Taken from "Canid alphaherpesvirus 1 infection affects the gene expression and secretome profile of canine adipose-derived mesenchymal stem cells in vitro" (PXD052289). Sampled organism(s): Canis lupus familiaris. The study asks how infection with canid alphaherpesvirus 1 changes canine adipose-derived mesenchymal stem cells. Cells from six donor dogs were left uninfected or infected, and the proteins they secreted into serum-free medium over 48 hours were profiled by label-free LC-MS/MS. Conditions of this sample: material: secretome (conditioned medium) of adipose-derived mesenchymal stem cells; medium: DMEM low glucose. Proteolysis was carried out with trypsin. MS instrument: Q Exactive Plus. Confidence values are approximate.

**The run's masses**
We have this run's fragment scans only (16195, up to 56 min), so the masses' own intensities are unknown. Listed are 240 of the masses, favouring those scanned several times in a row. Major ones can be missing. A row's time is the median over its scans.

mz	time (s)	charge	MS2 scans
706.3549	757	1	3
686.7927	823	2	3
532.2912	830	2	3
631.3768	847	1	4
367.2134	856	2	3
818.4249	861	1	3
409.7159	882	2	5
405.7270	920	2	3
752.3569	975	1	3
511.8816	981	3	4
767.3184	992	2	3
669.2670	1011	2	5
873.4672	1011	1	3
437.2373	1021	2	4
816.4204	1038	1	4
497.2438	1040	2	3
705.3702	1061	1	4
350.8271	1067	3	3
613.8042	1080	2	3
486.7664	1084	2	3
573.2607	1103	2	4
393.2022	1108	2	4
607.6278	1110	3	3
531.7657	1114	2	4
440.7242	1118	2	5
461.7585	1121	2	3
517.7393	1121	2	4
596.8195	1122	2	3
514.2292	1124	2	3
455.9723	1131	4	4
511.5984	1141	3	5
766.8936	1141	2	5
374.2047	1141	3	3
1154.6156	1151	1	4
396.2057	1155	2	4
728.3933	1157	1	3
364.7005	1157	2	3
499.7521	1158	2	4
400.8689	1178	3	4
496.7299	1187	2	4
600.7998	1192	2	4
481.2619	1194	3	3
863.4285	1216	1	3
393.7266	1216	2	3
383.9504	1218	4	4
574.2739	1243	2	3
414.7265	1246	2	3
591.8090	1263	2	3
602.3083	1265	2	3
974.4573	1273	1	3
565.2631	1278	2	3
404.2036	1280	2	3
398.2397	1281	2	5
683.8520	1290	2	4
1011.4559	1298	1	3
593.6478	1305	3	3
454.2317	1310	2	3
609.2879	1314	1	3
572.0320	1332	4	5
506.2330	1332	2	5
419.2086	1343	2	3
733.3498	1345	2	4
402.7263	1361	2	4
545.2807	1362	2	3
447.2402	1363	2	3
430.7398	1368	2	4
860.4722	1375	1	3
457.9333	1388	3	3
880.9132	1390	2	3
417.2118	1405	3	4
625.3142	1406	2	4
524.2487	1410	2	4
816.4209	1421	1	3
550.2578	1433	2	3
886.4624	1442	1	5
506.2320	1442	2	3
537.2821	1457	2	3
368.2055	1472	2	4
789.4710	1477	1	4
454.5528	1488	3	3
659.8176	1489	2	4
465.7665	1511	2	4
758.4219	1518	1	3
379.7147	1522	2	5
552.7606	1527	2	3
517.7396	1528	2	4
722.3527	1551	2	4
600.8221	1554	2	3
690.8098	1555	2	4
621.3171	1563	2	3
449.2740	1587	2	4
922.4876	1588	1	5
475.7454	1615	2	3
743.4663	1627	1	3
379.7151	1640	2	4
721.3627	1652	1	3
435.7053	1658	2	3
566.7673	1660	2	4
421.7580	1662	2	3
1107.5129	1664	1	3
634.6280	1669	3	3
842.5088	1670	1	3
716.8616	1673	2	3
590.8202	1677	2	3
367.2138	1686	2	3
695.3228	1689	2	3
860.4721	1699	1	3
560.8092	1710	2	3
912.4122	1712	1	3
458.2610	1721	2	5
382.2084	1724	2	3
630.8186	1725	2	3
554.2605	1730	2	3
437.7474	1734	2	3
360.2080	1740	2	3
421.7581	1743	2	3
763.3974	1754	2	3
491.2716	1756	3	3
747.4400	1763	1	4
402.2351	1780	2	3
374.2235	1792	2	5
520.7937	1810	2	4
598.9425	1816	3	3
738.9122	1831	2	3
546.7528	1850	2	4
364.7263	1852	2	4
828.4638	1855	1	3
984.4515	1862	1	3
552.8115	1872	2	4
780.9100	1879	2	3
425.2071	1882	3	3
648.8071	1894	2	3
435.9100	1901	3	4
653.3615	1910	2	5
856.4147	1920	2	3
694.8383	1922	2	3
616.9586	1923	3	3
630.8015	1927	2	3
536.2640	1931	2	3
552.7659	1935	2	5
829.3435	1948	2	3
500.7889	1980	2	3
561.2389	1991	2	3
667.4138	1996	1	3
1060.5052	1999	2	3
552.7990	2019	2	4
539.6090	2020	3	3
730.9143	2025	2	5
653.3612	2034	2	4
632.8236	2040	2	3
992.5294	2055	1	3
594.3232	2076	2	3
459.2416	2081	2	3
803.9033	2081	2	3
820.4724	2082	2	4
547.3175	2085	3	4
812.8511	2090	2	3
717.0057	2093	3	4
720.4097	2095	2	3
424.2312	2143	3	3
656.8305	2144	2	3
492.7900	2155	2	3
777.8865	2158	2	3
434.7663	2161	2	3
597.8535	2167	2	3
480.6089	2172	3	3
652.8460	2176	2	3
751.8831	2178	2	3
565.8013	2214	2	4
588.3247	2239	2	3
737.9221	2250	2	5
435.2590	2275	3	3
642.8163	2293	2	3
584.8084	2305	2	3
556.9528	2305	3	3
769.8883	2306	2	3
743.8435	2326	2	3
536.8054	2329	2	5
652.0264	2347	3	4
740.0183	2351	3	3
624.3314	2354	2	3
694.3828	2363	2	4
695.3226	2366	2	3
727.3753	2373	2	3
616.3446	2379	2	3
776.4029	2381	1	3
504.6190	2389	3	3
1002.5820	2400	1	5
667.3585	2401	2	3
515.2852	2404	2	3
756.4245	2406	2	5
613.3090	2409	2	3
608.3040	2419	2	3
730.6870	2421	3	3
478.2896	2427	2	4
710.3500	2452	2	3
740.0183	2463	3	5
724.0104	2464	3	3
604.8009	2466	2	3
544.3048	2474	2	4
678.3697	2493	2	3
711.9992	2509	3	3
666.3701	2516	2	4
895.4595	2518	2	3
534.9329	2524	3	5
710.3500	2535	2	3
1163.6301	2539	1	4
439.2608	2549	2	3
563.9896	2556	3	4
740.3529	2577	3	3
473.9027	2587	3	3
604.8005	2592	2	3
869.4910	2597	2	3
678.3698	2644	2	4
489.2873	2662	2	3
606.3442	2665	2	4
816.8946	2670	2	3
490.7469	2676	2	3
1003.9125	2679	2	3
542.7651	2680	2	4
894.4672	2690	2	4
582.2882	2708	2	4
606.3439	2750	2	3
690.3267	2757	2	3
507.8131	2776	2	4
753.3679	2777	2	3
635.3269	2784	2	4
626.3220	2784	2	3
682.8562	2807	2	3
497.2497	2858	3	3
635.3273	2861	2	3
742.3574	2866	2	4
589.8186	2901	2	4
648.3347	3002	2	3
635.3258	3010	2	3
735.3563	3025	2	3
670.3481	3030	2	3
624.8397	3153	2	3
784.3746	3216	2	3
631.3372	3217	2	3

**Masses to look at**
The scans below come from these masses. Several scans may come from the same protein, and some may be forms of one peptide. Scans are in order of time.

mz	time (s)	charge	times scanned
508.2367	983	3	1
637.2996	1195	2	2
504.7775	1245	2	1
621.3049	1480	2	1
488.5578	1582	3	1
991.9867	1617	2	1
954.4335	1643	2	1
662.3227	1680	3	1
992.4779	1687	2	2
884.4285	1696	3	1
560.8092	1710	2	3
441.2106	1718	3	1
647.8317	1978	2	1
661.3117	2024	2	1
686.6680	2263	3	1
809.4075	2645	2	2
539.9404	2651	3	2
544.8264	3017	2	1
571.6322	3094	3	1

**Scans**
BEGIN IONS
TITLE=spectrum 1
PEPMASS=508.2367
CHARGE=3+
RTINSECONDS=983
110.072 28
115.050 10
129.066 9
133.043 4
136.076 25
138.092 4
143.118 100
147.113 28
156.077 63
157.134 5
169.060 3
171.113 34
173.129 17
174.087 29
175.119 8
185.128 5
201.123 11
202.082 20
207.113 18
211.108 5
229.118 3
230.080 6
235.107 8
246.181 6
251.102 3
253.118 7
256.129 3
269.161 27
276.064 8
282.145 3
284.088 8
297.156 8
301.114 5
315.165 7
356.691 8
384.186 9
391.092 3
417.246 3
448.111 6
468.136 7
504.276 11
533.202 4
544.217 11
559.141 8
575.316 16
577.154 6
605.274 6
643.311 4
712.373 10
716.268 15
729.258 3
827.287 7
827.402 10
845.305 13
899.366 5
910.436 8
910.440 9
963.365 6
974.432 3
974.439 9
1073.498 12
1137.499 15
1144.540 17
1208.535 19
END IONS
Peak labels:
y1 +K: 147.113
y2 +V: 246.181
y4 +GN: 417.246
y5 +S: 504.276
y6 +A: 575.316
y7 +H: 712.373
y7^2: 356.691
y8 +D: 827.402
y9 +M[+15.9949]: 974.439
y10 +Y: 1137.499
y11 +A: 1208.535
b2 +NS: 202.082
b3 +I: 315.165
y9-CH4SO: 910.436
y10-CH4SO: 1073.498
y11-CH4SO: 1144.540
b3-H2O: 297.156
a2: 174.087
imm. H: 110.072
imm. Y: 136.076
ID: NSIAYM[+15.9949]DHASGNVK
How sure: confident, 99%
Other possibilities: -

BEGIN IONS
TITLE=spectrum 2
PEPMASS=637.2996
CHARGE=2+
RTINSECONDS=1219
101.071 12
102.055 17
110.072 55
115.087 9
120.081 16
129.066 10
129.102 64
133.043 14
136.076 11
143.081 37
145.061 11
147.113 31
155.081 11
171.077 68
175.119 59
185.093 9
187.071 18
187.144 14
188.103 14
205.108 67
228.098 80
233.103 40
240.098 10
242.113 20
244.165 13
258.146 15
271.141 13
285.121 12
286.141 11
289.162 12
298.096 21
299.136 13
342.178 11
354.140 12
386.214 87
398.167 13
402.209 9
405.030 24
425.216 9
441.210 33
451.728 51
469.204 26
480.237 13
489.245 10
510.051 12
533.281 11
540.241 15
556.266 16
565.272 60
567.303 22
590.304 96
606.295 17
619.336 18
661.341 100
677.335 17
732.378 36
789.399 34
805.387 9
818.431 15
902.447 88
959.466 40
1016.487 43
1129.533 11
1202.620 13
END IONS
Peak labels:
y1 +R: 175.119
y3 +GG: 289.162
y4 +P: 386.214
y5 +F: 533.281
y6 +G: 590.304
y7 +A: 661.341
y8 +A: 732.378
y9 +G: 789.399
y10 +P[+15.9949]: 902.447
y10^2: 451.728
y11 +G: 959.466
y11^2: 480.237
y12 +G: 1016.487
y13 +P[+15.9949]: 1129.533
y13^2: 565.272
b2 +GS: 145.061
b3-H2O: 240.098
b5-H2O: 354.140
int. GA-CO: 101.071
int. AA-CO: 115.087
int. GA: 129.066
int. AA: 143.081
int. PG: 155.081
int. P[+15.9949]G: 171.077
int. P[+15.9949]GG: 228.098
int. P[+15.9949]GA: 242.113
int. GGP[+15.9949]G: 285.121
int. GP[+15.9949]GA: 299.136
int. P[+15.9949]GGP[+15.9949]G: 398.167
int. P[+15.9949]GGP[+15.9949]GA: 469.204
imm. F: 120.081
ID: GSP[+15.9949]GGP[+15.9949]GAAGFPGGR
How sure: leaning, 75%
Other possibilities: other (doubtful, 25%)

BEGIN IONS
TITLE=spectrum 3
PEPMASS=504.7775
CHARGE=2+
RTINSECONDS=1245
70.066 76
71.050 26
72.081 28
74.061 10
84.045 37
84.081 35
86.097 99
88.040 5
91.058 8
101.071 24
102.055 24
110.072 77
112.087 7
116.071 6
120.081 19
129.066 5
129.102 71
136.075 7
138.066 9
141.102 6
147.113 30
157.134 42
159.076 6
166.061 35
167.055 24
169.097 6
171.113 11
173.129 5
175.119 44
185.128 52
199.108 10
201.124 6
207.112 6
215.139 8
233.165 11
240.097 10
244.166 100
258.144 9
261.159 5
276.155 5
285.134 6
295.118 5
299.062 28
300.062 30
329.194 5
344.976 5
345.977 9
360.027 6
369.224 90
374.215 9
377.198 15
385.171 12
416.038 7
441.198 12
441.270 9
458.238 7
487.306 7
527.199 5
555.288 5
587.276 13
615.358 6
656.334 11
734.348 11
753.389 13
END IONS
Peak labels:
y1 +R: 175.119
y3 +PP: 369.224
y5 +AD: 555.288
y6 +T: 656.334
y7 +P: 753.389
y7^2: 377.198
b2 +AL: 185.128
a2: 157.134
int. PTAD: 385.171
imm. P: 70.066
imm. T: 74.061
imm. L/I: 86.097
imm. D: 88.040
imm. R-NH3: 112.087
ID: ALAPTADPPR
How sure: confident, 99%
Other possibilities: -

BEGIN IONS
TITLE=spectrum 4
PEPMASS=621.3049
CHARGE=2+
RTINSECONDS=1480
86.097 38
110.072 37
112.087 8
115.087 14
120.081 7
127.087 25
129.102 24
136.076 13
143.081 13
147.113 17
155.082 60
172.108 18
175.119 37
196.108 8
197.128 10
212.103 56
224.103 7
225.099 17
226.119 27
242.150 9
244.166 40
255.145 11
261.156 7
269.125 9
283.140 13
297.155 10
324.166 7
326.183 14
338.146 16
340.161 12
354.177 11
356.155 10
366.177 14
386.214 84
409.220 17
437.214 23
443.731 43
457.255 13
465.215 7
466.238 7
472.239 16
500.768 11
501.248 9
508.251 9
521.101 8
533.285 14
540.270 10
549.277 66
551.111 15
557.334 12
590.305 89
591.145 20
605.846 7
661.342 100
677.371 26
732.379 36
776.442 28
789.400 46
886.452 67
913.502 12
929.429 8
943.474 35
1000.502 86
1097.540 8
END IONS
Peak labels:
y1 +R: 175.119
y4 +PGG: 386.214
y5 +F: 533.285
y6 +G: 590.305
y7 +A: 661.342
y8 +A: 732.379
y9 +G: 789.400
y10 +P: 886.452
y10^2: 443.731
y11 +G: 943.474
y11^2: 472.239
y12 +G: 1000.502
y13 +P: 1097.540
y13^2: 549.277
b5: 356.155
b3-H2O: 224.103
b5-H2O: 338.146
int. AA-CO: 115.087
int. PG-CO: 127.087
int. AA: 143.081
int. PG: 155.082
int. PGG: 212.103
int. PGA: 226.119
int. GGPG: 269.125
int. GPGA: 283.140
int. PGAA: 297.155
int. PGAAG: 354.177
int. PGGPG: 366.177
int. PGGPGA: 437.214
int. PGAAGF: 501.248
imm. R-NH3: 112.087
imm. F: 120.081
ID: GSPGGPGAAGFPGGR
How sure: confident, 99%
Other possibilities: -

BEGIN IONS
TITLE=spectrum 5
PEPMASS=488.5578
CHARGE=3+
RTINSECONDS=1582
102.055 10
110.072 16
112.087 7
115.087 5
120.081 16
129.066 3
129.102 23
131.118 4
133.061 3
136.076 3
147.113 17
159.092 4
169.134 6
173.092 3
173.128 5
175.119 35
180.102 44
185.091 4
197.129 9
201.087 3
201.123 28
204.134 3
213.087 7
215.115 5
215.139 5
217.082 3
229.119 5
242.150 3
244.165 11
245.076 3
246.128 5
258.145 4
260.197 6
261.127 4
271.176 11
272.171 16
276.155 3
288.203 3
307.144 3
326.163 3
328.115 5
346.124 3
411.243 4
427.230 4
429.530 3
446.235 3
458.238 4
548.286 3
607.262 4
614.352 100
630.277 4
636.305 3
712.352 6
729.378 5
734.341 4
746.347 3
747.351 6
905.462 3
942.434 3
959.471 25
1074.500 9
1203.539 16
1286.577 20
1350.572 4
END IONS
Peak labels:
y1 +R: 175.119
y2 +P: 272.171
y4 +WR: 614.352
y5 +D: 729.378
y7 +TE: 959.471
y8 +D: 1074.500
y9 +E: 1203.539
y10 +M[+15.9949]: 1350.572
b2 +LM[+15.9949]: 261.127
y3-NH3: 411.243
y5-NH3: 712.352
y7-NH3: 942.434
y10-CH4SO: 1286.577
b2-CH4SO: 197.129
int. EDT-H2O: 328.115
int. EDT: 346.124
imm. E: 102.055
imm. R-NH3: 112.087
imm. W: 159.092
ID: LM[+15.9949]EDTEDWRPR
How sure: confident, 99%
Other possibilities: -

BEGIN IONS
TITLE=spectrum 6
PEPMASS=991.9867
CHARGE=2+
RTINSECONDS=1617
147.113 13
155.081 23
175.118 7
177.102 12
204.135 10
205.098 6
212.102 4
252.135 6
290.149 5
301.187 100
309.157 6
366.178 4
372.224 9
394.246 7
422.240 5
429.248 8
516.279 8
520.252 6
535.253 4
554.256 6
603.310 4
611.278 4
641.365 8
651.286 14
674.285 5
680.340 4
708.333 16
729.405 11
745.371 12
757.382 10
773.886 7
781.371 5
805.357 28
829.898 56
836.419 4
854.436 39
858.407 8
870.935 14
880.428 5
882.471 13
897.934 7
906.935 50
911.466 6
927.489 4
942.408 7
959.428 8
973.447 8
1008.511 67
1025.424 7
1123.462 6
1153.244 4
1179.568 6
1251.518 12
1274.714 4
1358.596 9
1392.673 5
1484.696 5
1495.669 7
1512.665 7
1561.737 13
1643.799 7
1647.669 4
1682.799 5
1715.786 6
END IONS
Peak labels:
y1 +K: 147.113
y2 +G: 204.135
y3 +P: 301.187
y4 +A: 372.224
y5 +G: 429.248
y6 +S: 516.279
y7 +S: 603.310
y9 +PG: 757.382
y10 +P: 854.436
y11 +G: 911.466
y12 +P: 1008.511
y14 +GN: 1179.568
y18: 1561.737
y18^2: 781.371
y19^2 +P: 829.898
y20^2 +G: 858.407
y21^2 +P: 906.935
b5: 422.240
b20: 1682.799
y10-H2O: 836.419
y21-H2O^2: 897.934
a5: 394.246
int. PG: 155.081
int. NP: 212.102
int. PGP: 252.135
int. GPPG: 309.157
int. PPGN: 366.178
int. PGPPGN: 520.252
ID: GLPGPPGNNGNPGPPGSSGAPGK
How sure: confident, 99%
Other possibilities: -

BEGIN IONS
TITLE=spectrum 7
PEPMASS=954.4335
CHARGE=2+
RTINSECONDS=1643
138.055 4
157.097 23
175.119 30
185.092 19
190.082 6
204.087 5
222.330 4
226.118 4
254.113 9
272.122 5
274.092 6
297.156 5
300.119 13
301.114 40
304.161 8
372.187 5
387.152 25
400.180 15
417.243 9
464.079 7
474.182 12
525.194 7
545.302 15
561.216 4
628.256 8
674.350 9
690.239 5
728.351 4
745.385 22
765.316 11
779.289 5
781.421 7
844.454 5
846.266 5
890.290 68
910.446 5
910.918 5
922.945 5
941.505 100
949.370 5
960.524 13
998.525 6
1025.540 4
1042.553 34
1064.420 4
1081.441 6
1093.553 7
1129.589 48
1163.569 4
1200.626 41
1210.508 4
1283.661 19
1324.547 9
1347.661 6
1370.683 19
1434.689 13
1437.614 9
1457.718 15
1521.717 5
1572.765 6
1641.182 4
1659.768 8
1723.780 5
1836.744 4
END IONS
Peak labels:
y1 +R: 175.119
y2 +E: 304.161
y3 +I: 417.243
y4 +Q: 545.302
y5 +E: 674.350
y6 +A: 745.385
y7 +V: 844.454
y8 +P: 941.505
y9 +T: 1042.553
y10 +S: 1129.589
y11 +A: 1200.626
y12 +M[+15.9949]: 1347.661
y13 +S: 1434.689
y14 +S: 1521.717
y16 +SD: 1723.780
y17^2 +P: 910.918
b2 +SP: 185.092
b3 +S: 272.122
b4 +D: 387.152
b5 +S: 474.182
b6 +S: 561.216
b8 +M[+15.9949]A: 779.289
b11 +STP: 1064.420
y6-NH3: 728.351
y9-NH3: 1025.540
y12-CH4SO: 1283.661
y13-CH4SO: 1370.683
y14-CH4SO: 1457.718
b3-H2O: 254.113
b7-H2O: 690.239
b10-H2O: 949.370
a2: 157.097
int. PSD: 300.119
ID: SPSDSSM[+15.9949]ASTPVAEQIER
How sure: confident, 99%
Other possibilities: -

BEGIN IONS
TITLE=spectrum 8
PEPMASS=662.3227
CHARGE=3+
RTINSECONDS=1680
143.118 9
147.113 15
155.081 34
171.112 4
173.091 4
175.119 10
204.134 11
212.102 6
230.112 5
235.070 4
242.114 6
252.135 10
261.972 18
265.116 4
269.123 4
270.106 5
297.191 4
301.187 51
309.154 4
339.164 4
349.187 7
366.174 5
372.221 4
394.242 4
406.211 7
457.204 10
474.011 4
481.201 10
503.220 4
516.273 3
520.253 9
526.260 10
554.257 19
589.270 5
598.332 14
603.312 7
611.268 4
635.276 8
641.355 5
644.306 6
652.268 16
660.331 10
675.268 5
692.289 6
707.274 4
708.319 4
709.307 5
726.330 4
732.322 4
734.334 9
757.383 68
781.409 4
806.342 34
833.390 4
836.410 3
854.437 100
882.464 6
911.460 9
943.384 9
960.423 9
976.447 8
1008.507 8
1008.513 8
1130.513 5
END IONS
Peak labels:
y1 +K: 147.113
y2 +G: 204.134
y3 +P: 301.187
y4 +A: 372.221
y6 +SG: 516.273
y7 +S: 603.312
y8 +G: 660.331
y9 +P: 757.383
y10 +P: 854.437
y11 +G: 911.460
y12 +P: 1008.513
b2 +GL: 171.112
b11: 976.447
b13 +PG: 1130.513
a2: 143.118
int. PG: 155.081
int. NP: 212.102
int. PGS: 242.114
int. PGP: 252.135
int. PGN: 269.123
int. GPPG: 309.154
int. PPGS: 339.164
int. PGPP: 349.187
int. PPGN: 366.174
int. PGPPG: 406.211
int. PGSSGA: 457.204
int. PPGNN[+0.9840]: 481.201
int. PGPPGN: 520.253
ID: GLPGPPGNN[+0.9840]GNPGPPGSSGAPGK at M+1
How sure: leaning, 70%
Other possibilities: GLPGPPGN[+0.9840]NGNPGPPGSSGAPGK at M+1 (doubtful, 10%); GLPGPPGNNGN[+0.9840]PGPPGSSGAPGK at M+1 (doubtful, 5%)

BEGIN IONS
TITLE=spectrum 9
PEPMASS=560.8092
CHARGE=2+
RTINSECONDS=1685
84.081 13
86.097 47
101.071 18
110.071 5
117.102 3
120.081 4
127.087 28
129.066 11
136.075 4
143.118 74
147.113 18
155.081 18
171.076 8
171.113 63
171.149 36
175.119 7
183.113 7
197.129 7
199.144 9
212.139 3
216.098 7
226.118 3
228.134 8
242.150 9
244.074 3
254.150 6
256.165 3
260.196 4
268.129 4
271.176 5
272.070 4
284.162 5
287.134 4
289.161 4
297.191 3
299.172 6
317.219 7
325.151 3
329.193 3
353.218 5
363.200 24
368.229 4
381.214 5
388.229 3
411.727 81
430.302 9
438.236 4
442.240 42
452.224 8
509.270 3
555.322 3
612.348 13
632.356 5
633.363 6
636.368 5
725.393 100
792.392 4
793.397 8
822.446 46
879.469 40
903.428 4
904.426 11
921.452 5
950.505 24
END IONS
Peak labels:
y1 +R: 175.119
y3 +GP: 329.193
y4 +P[+15.9949]: 442.240
y5 +I: 555.322
y6 +G: 612.348
y7 +P[+15.9949]: 725.393
y7^2: 363.200
y8 +P: 822.446
y8^2: 411.727
y9 +G: 879.469
y10 +A: 950.505
b2 +GL: 171.113
b3 +A: 242.150
b4 +G: 299.172
b6 +PP[+15.9949]: 509.270
a2: 143.118
a4: 271.176
int. AG-CO: 101.071
int. GP-CO: 127.087
int. AG: 129.066
int. GP: 155.081
int. P[+15.9949]G: 171.076
int. AGP: 226.118
int. GPP[+15.9949]: 268.129
int. P[+15.9949]GI: 284.162
int. GPP[+15.9949]G: 325.151
int. PP[+15.9949]GI: 381.214
imm. L/I: 86.097
ID: GLAGPP[+15.9949]GIP[+15.9949]GPR
How sure: fairly confident, 90%
Other possibilities: -

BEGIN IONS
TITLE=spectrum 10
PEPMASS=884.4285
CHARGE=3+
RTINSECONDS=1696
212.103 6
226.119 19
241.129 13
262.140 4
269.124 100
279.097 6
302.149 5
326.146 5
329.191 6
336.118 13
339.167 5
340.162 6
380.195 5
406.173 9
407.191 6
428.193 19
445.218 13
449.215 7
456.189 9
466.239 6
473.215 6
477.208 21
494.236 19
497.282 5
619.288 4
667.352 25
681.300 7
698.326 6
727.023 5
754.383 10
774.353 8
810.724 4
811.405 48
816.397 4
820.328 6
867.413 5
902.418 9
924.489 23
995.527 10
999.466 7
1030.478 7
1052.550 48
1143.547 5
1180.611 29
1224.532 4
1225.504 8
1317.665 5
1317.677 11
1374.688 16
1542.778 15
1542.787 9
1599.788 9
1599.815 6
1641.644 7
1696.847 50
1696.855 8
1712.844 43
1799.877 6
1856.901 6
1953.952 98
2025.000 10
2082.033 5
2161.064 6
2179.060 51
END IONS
Peak labels:
y3 +GPR: 329.191
y5 +PA: 497.282
y7 +P[+15.9949]G: 667.352
y8 +S: 754.383
y9 +G: 811.405
y10 +I: 924.489
y11 +A: 995.527
y12 +G: 1052.550
y13 +Q: 1180.611
y14 +H: 1317.665
y15 +G: 1374.688
y17 +PA: 1542.778
y18 +G: 1599.788
y19 +P[+15.9949]: 1712.844
y20 +S: 1799.877
y21 +G: 1856.901
y22 +P: 1953.952
y23 +A: 2025.000
y25 +PG: 2179.060
y28^3 +PGN: 816.397
b3 +GFP: 302.149
b5 +GN: 473.215
b8 +PGA: 698.326
y25-H2O: 2161.064
b5-NH3: 456.189
b8-NH3: 681.300
a5: 445.218
int. NP: 212.103
int. PGA: 226.119
int. PGN: 269.124
int. GNPG: 326.146
int. P[+15.9949]GPA: 339.167
int. NPGA: 340.162
int. PGAPG: 380.195
int. PGNPGA: 494.236
ID: GFPGNPGAPGSP[+15.9949]GPAGHQGAIGSP[+15.9949]GPAGPR
How sure: tentative, 60%
Other possibilities: GFPGNPGAP[+15.9949]GSPGPAGHQGAIGSP[+15.9949]GPAGPR (doubtful, 10%); other (doubtful, 30%)

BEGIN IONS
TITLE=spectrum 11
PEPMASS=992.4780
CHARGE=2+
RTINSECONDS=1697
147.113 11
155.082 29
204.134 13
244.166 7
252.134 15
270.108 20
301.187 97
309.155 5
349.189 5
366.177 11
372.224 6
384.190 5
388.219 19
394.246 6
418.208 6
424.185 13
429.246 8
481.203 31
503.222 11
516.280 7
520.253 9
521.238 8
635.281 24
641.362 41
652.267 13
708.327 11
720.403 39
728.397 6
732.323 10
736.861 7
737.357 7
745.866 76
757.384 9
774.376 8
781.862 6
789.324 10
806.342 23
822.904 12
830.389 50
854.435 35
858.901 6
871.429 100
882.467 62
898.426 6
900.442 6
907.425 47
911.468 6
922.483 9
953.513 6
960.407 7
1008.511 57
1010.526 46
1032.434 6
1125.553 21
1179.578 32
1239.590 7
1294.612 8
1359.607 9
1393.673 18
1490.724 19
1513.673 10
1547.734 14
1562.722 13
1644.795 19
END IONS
Relative to scan 6, this peptide measures about 0.98 Da heavier. Recurring here: that scan's y3, y4, y5, y6, y9, y10, y12 and y14. Moved by the same mass, divided by the ion's charge: that scan's y18 to 1562.722, y18^2 to 781.862, y19^2 to 830.389, y20^2 to 858.901, y21^2 to 907.425.
Peak labels:
y1 +K: 147.113
y2 +G: 204.134
y3 +P: 301.187
y4 +A: 372.224
y5 +G: 429.246
y6 +S: 516.280
y9 +PGS: 757.384
y10 +P: 854.435
y12 +PG: 1008.511
y14 +GN: 1179.578
y15 +N[+0.9840]: 1294.612
y18 +PGN: 1562.722
y18^2: 781.862
y19^2 +P: 830.389
y20^2 +G: 858.901
y21^2 +P: 907.425
y21-H2O^2: 898.426
int. PGP: 252.134
int. GPPG: 309.155
int. PGPP: 349.189
int. PPGN: 366.177
int. PPGNN[+0.9840]: 481.203
int. PGPPGN: 520.253
ID: GLPGPPGNN[+0.9840]GNPGPPGSSGAPGK
How sure: fairly confident, 95%
Other possibilities: -

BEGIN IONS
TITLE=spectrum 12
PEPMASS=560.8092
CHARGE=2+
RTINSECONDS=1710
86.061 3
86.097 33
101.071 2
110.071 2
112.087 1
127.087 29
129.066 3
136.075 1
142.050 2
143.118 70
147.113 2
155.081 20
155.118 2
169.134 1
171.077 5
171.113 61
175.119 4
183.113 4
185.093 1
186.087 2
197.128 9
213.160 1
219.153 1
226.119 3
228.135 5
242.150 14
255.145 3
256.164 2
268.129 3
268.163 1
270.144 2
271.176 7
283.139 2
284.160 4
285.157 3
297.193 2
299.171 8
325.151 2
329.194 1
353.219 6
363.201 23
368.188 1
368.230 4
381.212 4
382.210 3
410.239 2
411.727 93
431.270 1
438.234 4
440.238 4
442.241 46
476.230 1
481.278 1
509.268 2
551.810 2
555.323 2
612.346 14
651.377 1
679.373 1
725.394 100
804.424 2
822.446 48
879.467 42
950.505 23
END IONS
Same precursor as scan 9 and at about the same time. Shared peaks include that scan's y5, y6, y7, y7^2, y8, y8^2, y9 and y10.
Peak labels:
y1 +R: 175.119
y3 +GP: 329.194
y4 +P[+15.9949]: 442.241
y5 +I: 555.323
y6 +G: 612.346
y7 +P[+15.9949]: 725.394
y7^2: 363.201
y8 +P: 822.446
y8^2: 411.727
y9 +G: 879.467
y9^2: 440.238
y10 +A: 950.505
b2 +GL: 171.113
b3 +A: 242.150
b4 +G: 299.171
b6 +PP[+15.9949]: 509.268
b8 +GI: 679.373
y2-NH3: 255.145
a2: 143.118
a4: 271.176
a6: 481.278
a8: 651.377
int. AG-CO: 101.071
int. GP-CO: 127.087
int. AG: 129.066
int. GP: 155.081
int. P[+15.9949]G: 171.077
int. AGP: 226.119
int. GPP[+15.9949]: 268.129
int. P[+15.9949]GI: 284.160
int. GPP[+15.9949]G: 325.151
int. PP[+15.9949]GI: 381.212
imm. L/I: 86.097
imm. R-NH3: 112.087
ID: GLAGPP[+15.9949]GIP[+15.9949]GPR
How sure: leaning, 75%
Other possibilities: other (doubtful, 25%)

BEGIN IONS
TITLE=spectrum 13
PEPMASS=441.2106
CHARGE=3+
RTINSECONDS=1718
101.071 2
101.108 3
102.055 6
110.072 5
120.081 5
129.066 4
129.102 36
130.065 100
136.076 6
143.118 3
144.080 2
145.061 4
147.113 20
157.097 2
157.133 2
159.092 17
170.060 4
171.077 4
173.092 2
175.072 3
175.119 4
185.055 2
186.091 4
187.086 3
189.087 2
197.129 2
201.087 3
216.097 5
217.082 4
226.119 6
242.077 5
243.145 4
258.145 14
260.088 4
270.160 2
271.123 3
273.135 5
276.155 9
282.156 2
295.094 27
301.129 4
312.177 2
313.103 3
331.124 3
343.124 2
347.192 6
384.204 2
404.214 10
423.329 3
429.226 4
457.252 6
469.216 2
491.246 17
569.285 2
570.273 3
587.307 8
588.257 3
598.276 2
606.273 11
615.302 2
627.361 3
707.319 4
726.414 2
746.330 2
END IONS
Peak labels:
y1 +K: 147.113
y2 +E: 276.155
y3 +A: 347.192
y4 +G: 404.214
y5 +S: 491.246
y6 +D: 606.273
y7 +T: 707.319
b2 +KN: 243.145
b3 +W: 429.226
b4 +W: 615.302
b10^2: 588.257
y1-H2O: 129.102
y2-H2O: 258.145
b2-NH3: 226.119
b4-NH3: 598.276
a1: 101.108
a4: 587.307
int. SGA: 216.097
int. DSG-H2O: 242.077
int. DSG: 260.088
int. DSGA: 331.124
imm. E: 102.055
imm. W: 159.092
ID: KNWWTDSGAEK
How sure: confident, 99%
Other possibilities: -

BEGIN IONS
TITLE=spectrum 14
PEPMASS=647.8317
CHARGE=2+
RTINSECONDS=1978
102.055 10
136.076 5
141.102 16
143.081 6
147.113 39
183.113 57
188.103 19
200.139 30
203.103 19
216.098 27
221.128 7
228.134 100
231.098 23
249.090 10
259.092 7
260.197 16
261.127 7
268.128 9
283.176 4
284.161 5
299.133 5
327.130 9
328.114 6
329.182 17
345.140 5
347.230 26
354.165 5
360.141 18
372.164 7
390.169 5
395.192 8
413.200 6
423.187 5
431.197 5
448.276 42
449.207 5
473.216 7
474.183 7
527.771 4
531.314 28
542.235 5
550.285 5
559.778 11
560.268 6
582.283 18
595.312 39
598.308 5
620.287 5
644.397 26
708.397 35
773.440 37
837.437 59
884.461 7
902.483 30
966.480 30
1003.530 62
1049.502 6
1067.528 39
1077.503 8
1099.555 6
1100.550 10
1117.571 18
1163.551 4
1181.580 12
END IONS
Peak labels:
y1 +K: 147.113
y2 +L: 260.197
y3 +S: 347.230
y4 +T: 448.276
y5 +M[+15.9949]: 595.312
y6 +I: 708.397
y7 +E: 837.437
y8 +E: 966.480
y9 +T: 1067.528
y10 +N: 1181.580
b2 +IN: 228.134
b3 +T: 329.182
y5-CH4SO: 531.314
y6-CH4SO: 644.397
y7-CH4SO: 773.440
y8-CH4SO: 902.483
y9-CH4SO: 1003.530
y10-CH4SO: 1117.571
y10-H2O: 1163.551
y10-H2O^2: 582.283
a2: 200.139
int. NT-CO: 188.103
int. TE-CO: 203.103
int. NT: 216.098
int. TE: 231.098
int. M[+15.9949]T: 249.090
int. EE: 259.092
int. IM[+15.9949]: 261.127
int. NTE-H2O: 327.130
int. NTE: 345.140
int. TEE: 360.141
int. EIM[+15.9949]: 390.169
int. IM[+15.9949]TS: 449.207
int. NTEE: 474.183
imm. E: 102.055
ID: INTEEIM[+15.9949]TSLK
How sure: confident, 99%
Other possibilities: -

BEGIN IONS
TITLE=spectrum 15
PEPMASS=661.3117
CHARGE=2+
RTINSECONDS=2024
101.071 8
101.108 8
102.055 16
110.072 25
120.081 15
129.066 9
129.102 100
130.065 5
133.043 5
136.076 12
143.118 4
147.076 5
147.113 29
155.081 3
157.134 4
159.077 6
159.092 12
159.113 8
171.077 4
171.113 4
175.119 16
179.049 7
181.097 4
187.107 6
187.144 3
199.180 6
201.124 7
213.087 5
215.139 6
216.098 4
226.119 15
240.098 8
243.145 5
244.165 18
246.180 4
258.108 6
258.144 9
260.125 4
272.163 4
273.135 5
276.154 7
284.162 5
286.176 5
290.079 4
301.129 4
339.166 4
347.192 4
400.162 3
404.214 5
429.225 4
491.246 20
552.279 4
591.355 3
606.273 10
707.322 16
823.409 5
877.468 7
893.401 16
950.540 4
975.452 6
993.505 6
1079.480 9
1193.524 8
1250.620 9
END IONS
Same neutral mass as scan 13, in a different charge state, but 5 min later. Shared peaks include that scan's b3, y1, y2, y3, y4, y5, y6 and y7.
Peak labels:
y1 +K: 147.113
y2 +E: 276.154
y3 +A: 347.192
y4 +G: 404.214
y5 +S: 491.246
y6 +D: 606.273
y7 +T: 707.322
y8 +W: 893.401
y9 +W: 1079.480
y10 +N: 1193.524
b2 +KN: 243.145
b3 +W: 429.225
y1-H2O: 129.102
y2-H2O: 258.144
b2-NH3: 226.119
a1: 101.108
int. SGA: 216.098
int. GAE-H2O: 240.098
int. GAE: 258.108
imm. E: 102.055
imm. W: 159.092
ID: KNWWTDSGAEK
How sure: confident, 99%
Other possibilities: -

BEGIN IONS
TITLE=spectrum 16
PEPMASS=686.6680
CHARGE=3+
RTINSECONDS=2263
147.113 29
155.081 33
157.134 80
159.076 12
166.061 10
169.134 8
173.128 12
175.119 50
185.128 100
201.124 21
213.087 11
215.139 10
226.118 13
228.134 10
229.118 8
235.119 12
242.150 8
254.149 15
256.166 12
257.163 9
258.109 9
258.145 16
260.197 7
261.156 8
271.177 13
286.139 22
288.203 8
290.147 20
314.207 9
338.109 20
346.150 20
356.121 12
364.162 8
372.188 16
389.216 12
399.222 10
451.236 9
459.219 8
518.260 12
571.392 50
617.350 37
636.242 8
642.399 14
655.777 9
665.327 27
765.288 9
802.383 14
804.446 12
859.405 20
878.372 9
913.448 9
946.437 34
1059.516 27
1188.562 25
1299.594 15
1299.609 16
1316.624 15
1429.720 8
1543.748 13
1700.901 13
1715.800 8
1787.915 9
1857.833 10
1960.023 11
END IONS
Peak labels:
y1 +K: 147.113
y3 +NQ: 389.216
y4 +E: 518.260
y5 +F: 665.327
y6 +H: 802.383
y7 +G: 859.405
y8 +S: 946.437
y9 +L: 1059.516
y10 +E: 1188.562
y11 +Q: 1316.624
y14 +GGL: 1543.748
y16 +GD: 1715.800
b2 +LA: 185.128
b3 +A: 256.166
y2-H2O: 257.163
y2-NH3: 258.145
y3-NH3: 372.188
y11-NH3: 1299.594
a2: 157.134
int. AS: 159.076
int. LS-CO: 173.128
int. LS: 201.124
int. GGL: 228.134
int. LQ: 242.150
int. QE: 258.109
ID: LAASGDGGLQELSGHFENQK
How sure: confident, 99%
Other possibilities: -

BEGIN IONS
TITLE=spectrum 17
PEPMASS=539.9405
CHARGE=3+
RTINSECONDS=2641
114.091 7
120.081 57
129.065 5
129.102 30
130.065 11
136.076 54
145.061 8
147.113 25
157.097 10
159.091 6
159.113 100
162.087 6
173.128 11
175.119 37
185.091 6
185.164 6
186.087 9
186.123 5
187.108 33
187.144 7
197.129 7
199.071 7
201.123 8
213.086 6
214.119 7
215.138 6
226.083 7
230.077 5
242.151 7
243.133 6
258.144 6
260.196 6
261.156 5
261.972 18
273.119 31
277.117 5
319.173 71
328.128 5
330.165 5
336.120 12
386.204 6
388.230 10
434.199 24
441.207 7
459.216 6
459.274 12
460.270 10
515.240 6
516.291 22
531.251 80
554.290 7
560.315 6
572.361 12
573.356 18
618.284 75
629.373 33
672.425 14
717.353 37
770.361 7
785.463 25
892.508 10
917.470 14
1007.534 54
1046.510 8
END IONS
Peak labels:
y1 +R: 175.119
y3 +GS: 319.173
y4 +D: 434.199
y5 +P: 531.251
y6 +S: 618.284
y7 +V: 717.353
y9 +SL: 917.470
y10 +E: 1046.510
b2 +SV: 187.108
b5 +SGQ: 459.216
y10-NH3^2: 515.240
b5-H2O: 441.207
b6-H2O: 554.290
b8-H2O: 770.361
a2: 159.113
int. SG: 145.061
int. SP-CO: 157.097
int. SL-CO: 173.128
int. SP: 185.091
int. GQ: 186.087
int. SL: 201.123
int. PD: 213.086
int. IE-CO: 215.138
int. QI: 242.151
int. IE: 243.133
int. SGQ: 273.119
int. IES: 330.165
int. SGQI: 386.204
ID: SVSGQIESLVSPDGSR
How sure: confident, 99%
Other possibilities: -

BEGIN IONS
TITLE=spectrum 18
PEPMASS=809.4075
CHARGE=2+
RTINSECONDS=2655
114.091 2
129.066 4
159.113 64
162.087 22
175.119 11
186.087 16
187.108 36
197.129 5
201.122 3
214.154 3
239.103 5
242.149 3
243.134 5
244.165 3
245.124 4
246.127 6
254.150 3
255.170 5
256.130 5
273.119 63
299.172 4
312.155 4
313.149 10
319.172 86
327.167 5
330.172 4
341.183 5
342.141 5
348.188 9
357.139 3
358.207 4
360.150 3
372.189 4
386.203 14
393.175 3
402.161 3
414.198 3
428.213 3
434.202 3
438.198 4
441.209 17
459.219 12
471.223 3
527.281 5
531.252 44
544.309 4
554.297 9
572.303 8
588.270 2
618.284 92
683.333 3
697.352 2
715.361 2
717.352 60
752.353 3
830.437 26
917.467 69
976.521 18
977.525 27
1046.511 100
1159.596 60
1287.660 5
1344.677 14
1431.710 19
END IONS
The same neutral mass as scan 17, in a different charge state and at about the same time. Recurring here: scan 17's y1, y3, y4, y5, y6, y7, y9 and y10.
Peak labels:
y1 +R: 175.119
y3 +GS: 319.172
y4 +D: 434.202
y5 +P: 531.252
y6 +S: 618.284
y7 +V: 717.352
y8 +L: 830.437
y9 +S: 917.467
y10 +E: 1046.511
y11 +I: 1159.596
y12 +Q: 1287.660
y13 +G: 1344.677
y14 +S: 1431.710
b2 +SV: 187.108
b5 +SGQ: 459.219
b6 +I: 572.303
y2-NH3: 245.124
b3-H2O: 256.130
b4-H2O: 313.149
b5-H2O: 441.209
b6-H2O: 554.297
b7-H2O: 683.333
a2: 159.113
a6: 544.309
int. GQ: 186.087
int. SL: 201.122
int. QI-CO: 214.154
int. QI: 242.149
int. IE: 243.134
int. SGQ: 273.119
int. GQI: 299.172
int. SPDG: 357.139
int. VSGQ: 372.189
int. SGQI: 386.203
int. GQIE: 428.213
ID: SVSGQIESLVSPDGSR
How sure: confident, 99%
Other possibilities: -

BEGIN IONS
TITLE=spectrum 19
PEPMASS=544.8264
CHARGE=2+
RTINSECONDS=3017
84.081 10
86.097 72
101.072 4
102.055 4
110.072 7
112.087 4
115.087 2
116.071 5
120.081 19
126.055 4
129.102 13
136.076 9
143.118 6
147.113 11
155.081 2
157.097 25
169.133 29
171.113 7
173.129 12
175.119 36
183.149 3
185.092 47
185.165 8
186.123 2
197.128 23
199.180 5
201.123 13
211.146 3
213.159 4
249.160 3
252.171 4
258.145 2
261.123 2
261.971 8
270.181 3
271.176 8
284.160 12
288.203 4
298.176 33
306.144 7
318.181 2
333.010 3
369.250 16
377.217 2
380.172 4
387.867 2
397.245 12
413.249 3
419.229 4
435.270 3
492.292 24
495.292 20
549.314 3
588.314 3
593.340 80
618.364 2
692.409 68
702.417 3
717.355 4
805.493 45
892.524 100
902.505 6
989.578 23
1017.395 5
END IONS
Peak labels:
y1 +R: 175.119
y2 +L: 288.203
y3 +F: 435.270
y4 +G: 492.292
y5 +T: 593.340
y6 +V: 692.409
y7 +L: 805.493
y8 +S: 892.524
y9 +P: 989.578
y9^2: 495.292
b2 +VP: 197.128
b3 +S: 284.160
b4 +L: 397.245
y2-NH3: 271.176
a2: 169.133
a4: 369.250
int. PS-CO: 157.097
int. SL-CO: 173.129
int. PS: 185.092
int. LV-CO: 185.165
int. SL: 201.123
int. LV: 213.159
int. VTG: 258.145
int. PSL: 298.176
int. TGF: 306.144
int. GFL: 318.181
int. TGFL: 419.229
imm. L/I: 86.097
imm. R-NH3: 112.087
imm. F: 120.081
ID: VPSLVTGFLR
How sure: confident, 99%
Other possibilities: -

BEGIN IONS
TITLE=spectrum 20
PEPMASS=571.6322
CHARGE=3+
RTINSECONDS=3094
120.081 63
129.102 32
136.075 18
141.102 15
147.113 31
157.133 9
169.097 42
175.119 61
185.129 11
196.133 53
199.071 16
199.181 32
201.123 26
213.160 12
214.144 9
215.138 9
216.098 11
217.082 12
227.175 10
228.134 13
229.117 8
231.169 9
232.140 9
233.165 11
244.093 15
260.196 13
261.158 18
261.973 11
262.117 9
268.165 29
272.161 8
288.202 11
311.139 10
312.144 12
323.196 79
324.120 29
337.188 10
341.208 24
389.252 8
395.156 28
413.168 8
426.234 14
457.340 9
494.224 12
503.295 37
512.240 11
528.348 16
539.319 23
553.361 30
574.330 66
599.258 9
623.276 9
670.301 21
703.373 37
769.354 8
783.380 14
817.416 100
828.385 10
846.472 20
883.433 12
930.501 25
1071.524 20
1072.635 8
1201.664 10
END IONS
Peak labels:
y1 +R: 175.119
y2 +L: 288.202
y3 +T: 389.252
y4 +N: 503.295
y5 +A: 574.330
y6 +E: 703.373
y7 +N: 817.416
y8 +L: 930.501
y11 +SAL: 1201.664
b4: 413.168
b5 +V: 512.240
b6 +S: 599.258
b7 +A: 670.301
b8 +L: 783.380
b3-H2O: 324.120
b4-H2O: 395.156
b5-H2O: 494.224
a2: 217.082
int. PAV: 268.165
int. SAL: 272.161
int. PAVSA: 426.234
int. PAVSAL: 539.319
ID: EDPAVSALLNEANTLR
How sure: confident, 99%
Other possibilities: -

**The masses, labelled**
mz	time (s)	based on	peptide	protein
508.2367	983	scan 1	NSIAYM[+15.9949]DHASGNVK	COL3A1
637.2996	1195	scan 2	GSP[+15.9949]GGP[+15.9949]GAAGFPGGR (uncertain)	COL3A1, if the peptide is right
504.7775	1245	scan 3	ALAPTADPPR	PDLIM7
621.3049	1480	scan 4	GSPGGPGAAGFPGGR	COL3A1
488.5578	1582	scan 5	LM[+15.9949]EDTEDWRPR	PDLIM7
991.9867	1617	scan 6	GLPGPPGNNGNPGPPGSSGAPGK	COL3A1
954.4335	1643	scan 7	SPSDSSM[+15.9949]ASTPVAEQIER	PDLIM7
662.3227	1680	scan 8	GLPGPPGNN[+0.9840]GNPGPPGSSGAPGK at M+1 (uncertain)	COL3A1
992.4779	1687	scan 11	GLPGPPGNN[+0.9840]GNPGPPGSSGAPGK	COL3A1
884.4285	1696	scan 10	GFPGNPGAPGSP[+15.9949]GPAGHQGAIGSP[+15.9949]GPAGPR (uncertain)	COL3A1, if the peptide is right
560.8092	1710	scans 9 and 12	GLAGPP[+15.9949]GIP[+15.9949]GPR	COL3A1
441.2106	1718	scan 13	KNWWTDSGAEK	COL3A1
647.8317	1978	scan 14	INTEEIM[+15.9949]TSLK	COL3A1
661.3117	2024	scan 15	KNWWTDSGAEK	COL3A1
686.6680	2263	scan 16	LAASGDGGLQELSGHFENQK	PDLIM7
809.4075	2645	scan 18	SVSGQIESLVSPDGSR	COL3A1
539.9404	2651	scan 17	SVSGQIESLVSPDGSR	COL3A1
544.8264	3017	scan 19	VPSLVTGFLR	GSTO1
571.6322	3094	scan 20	EDPAVSALLNEANTLR	GSTO1

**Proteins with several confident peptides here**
- Scans 1, 4, 6, 8, 9, 11, 13, 14, 15, 17 and 18: 7 peptides of Collagen type III alpha 1 chain (COL3A1, A0A8C0MYN9). These scans cover residues 864-901, 957-968, 1228-1254, 1312-1322 and 1373-1386 of its 1465 residues. Scans 2, 10 and 12 may belong here too.
- Scans 3, 5, 7 and 16: 4 peptides of Drebrin (PDLIM7, A0A8C0M6F0). These scans cover residues 94-103, 148-158, 472-491 and 766-783 of its 1080 residues.
- Scans 19 and 20: 2 peptides of Glutathione-dependent dehydroascorbate reductase (GSTO1, A0A8C0TQH7). These scans cover residues 266-275 and 351-366 of its 384 residues.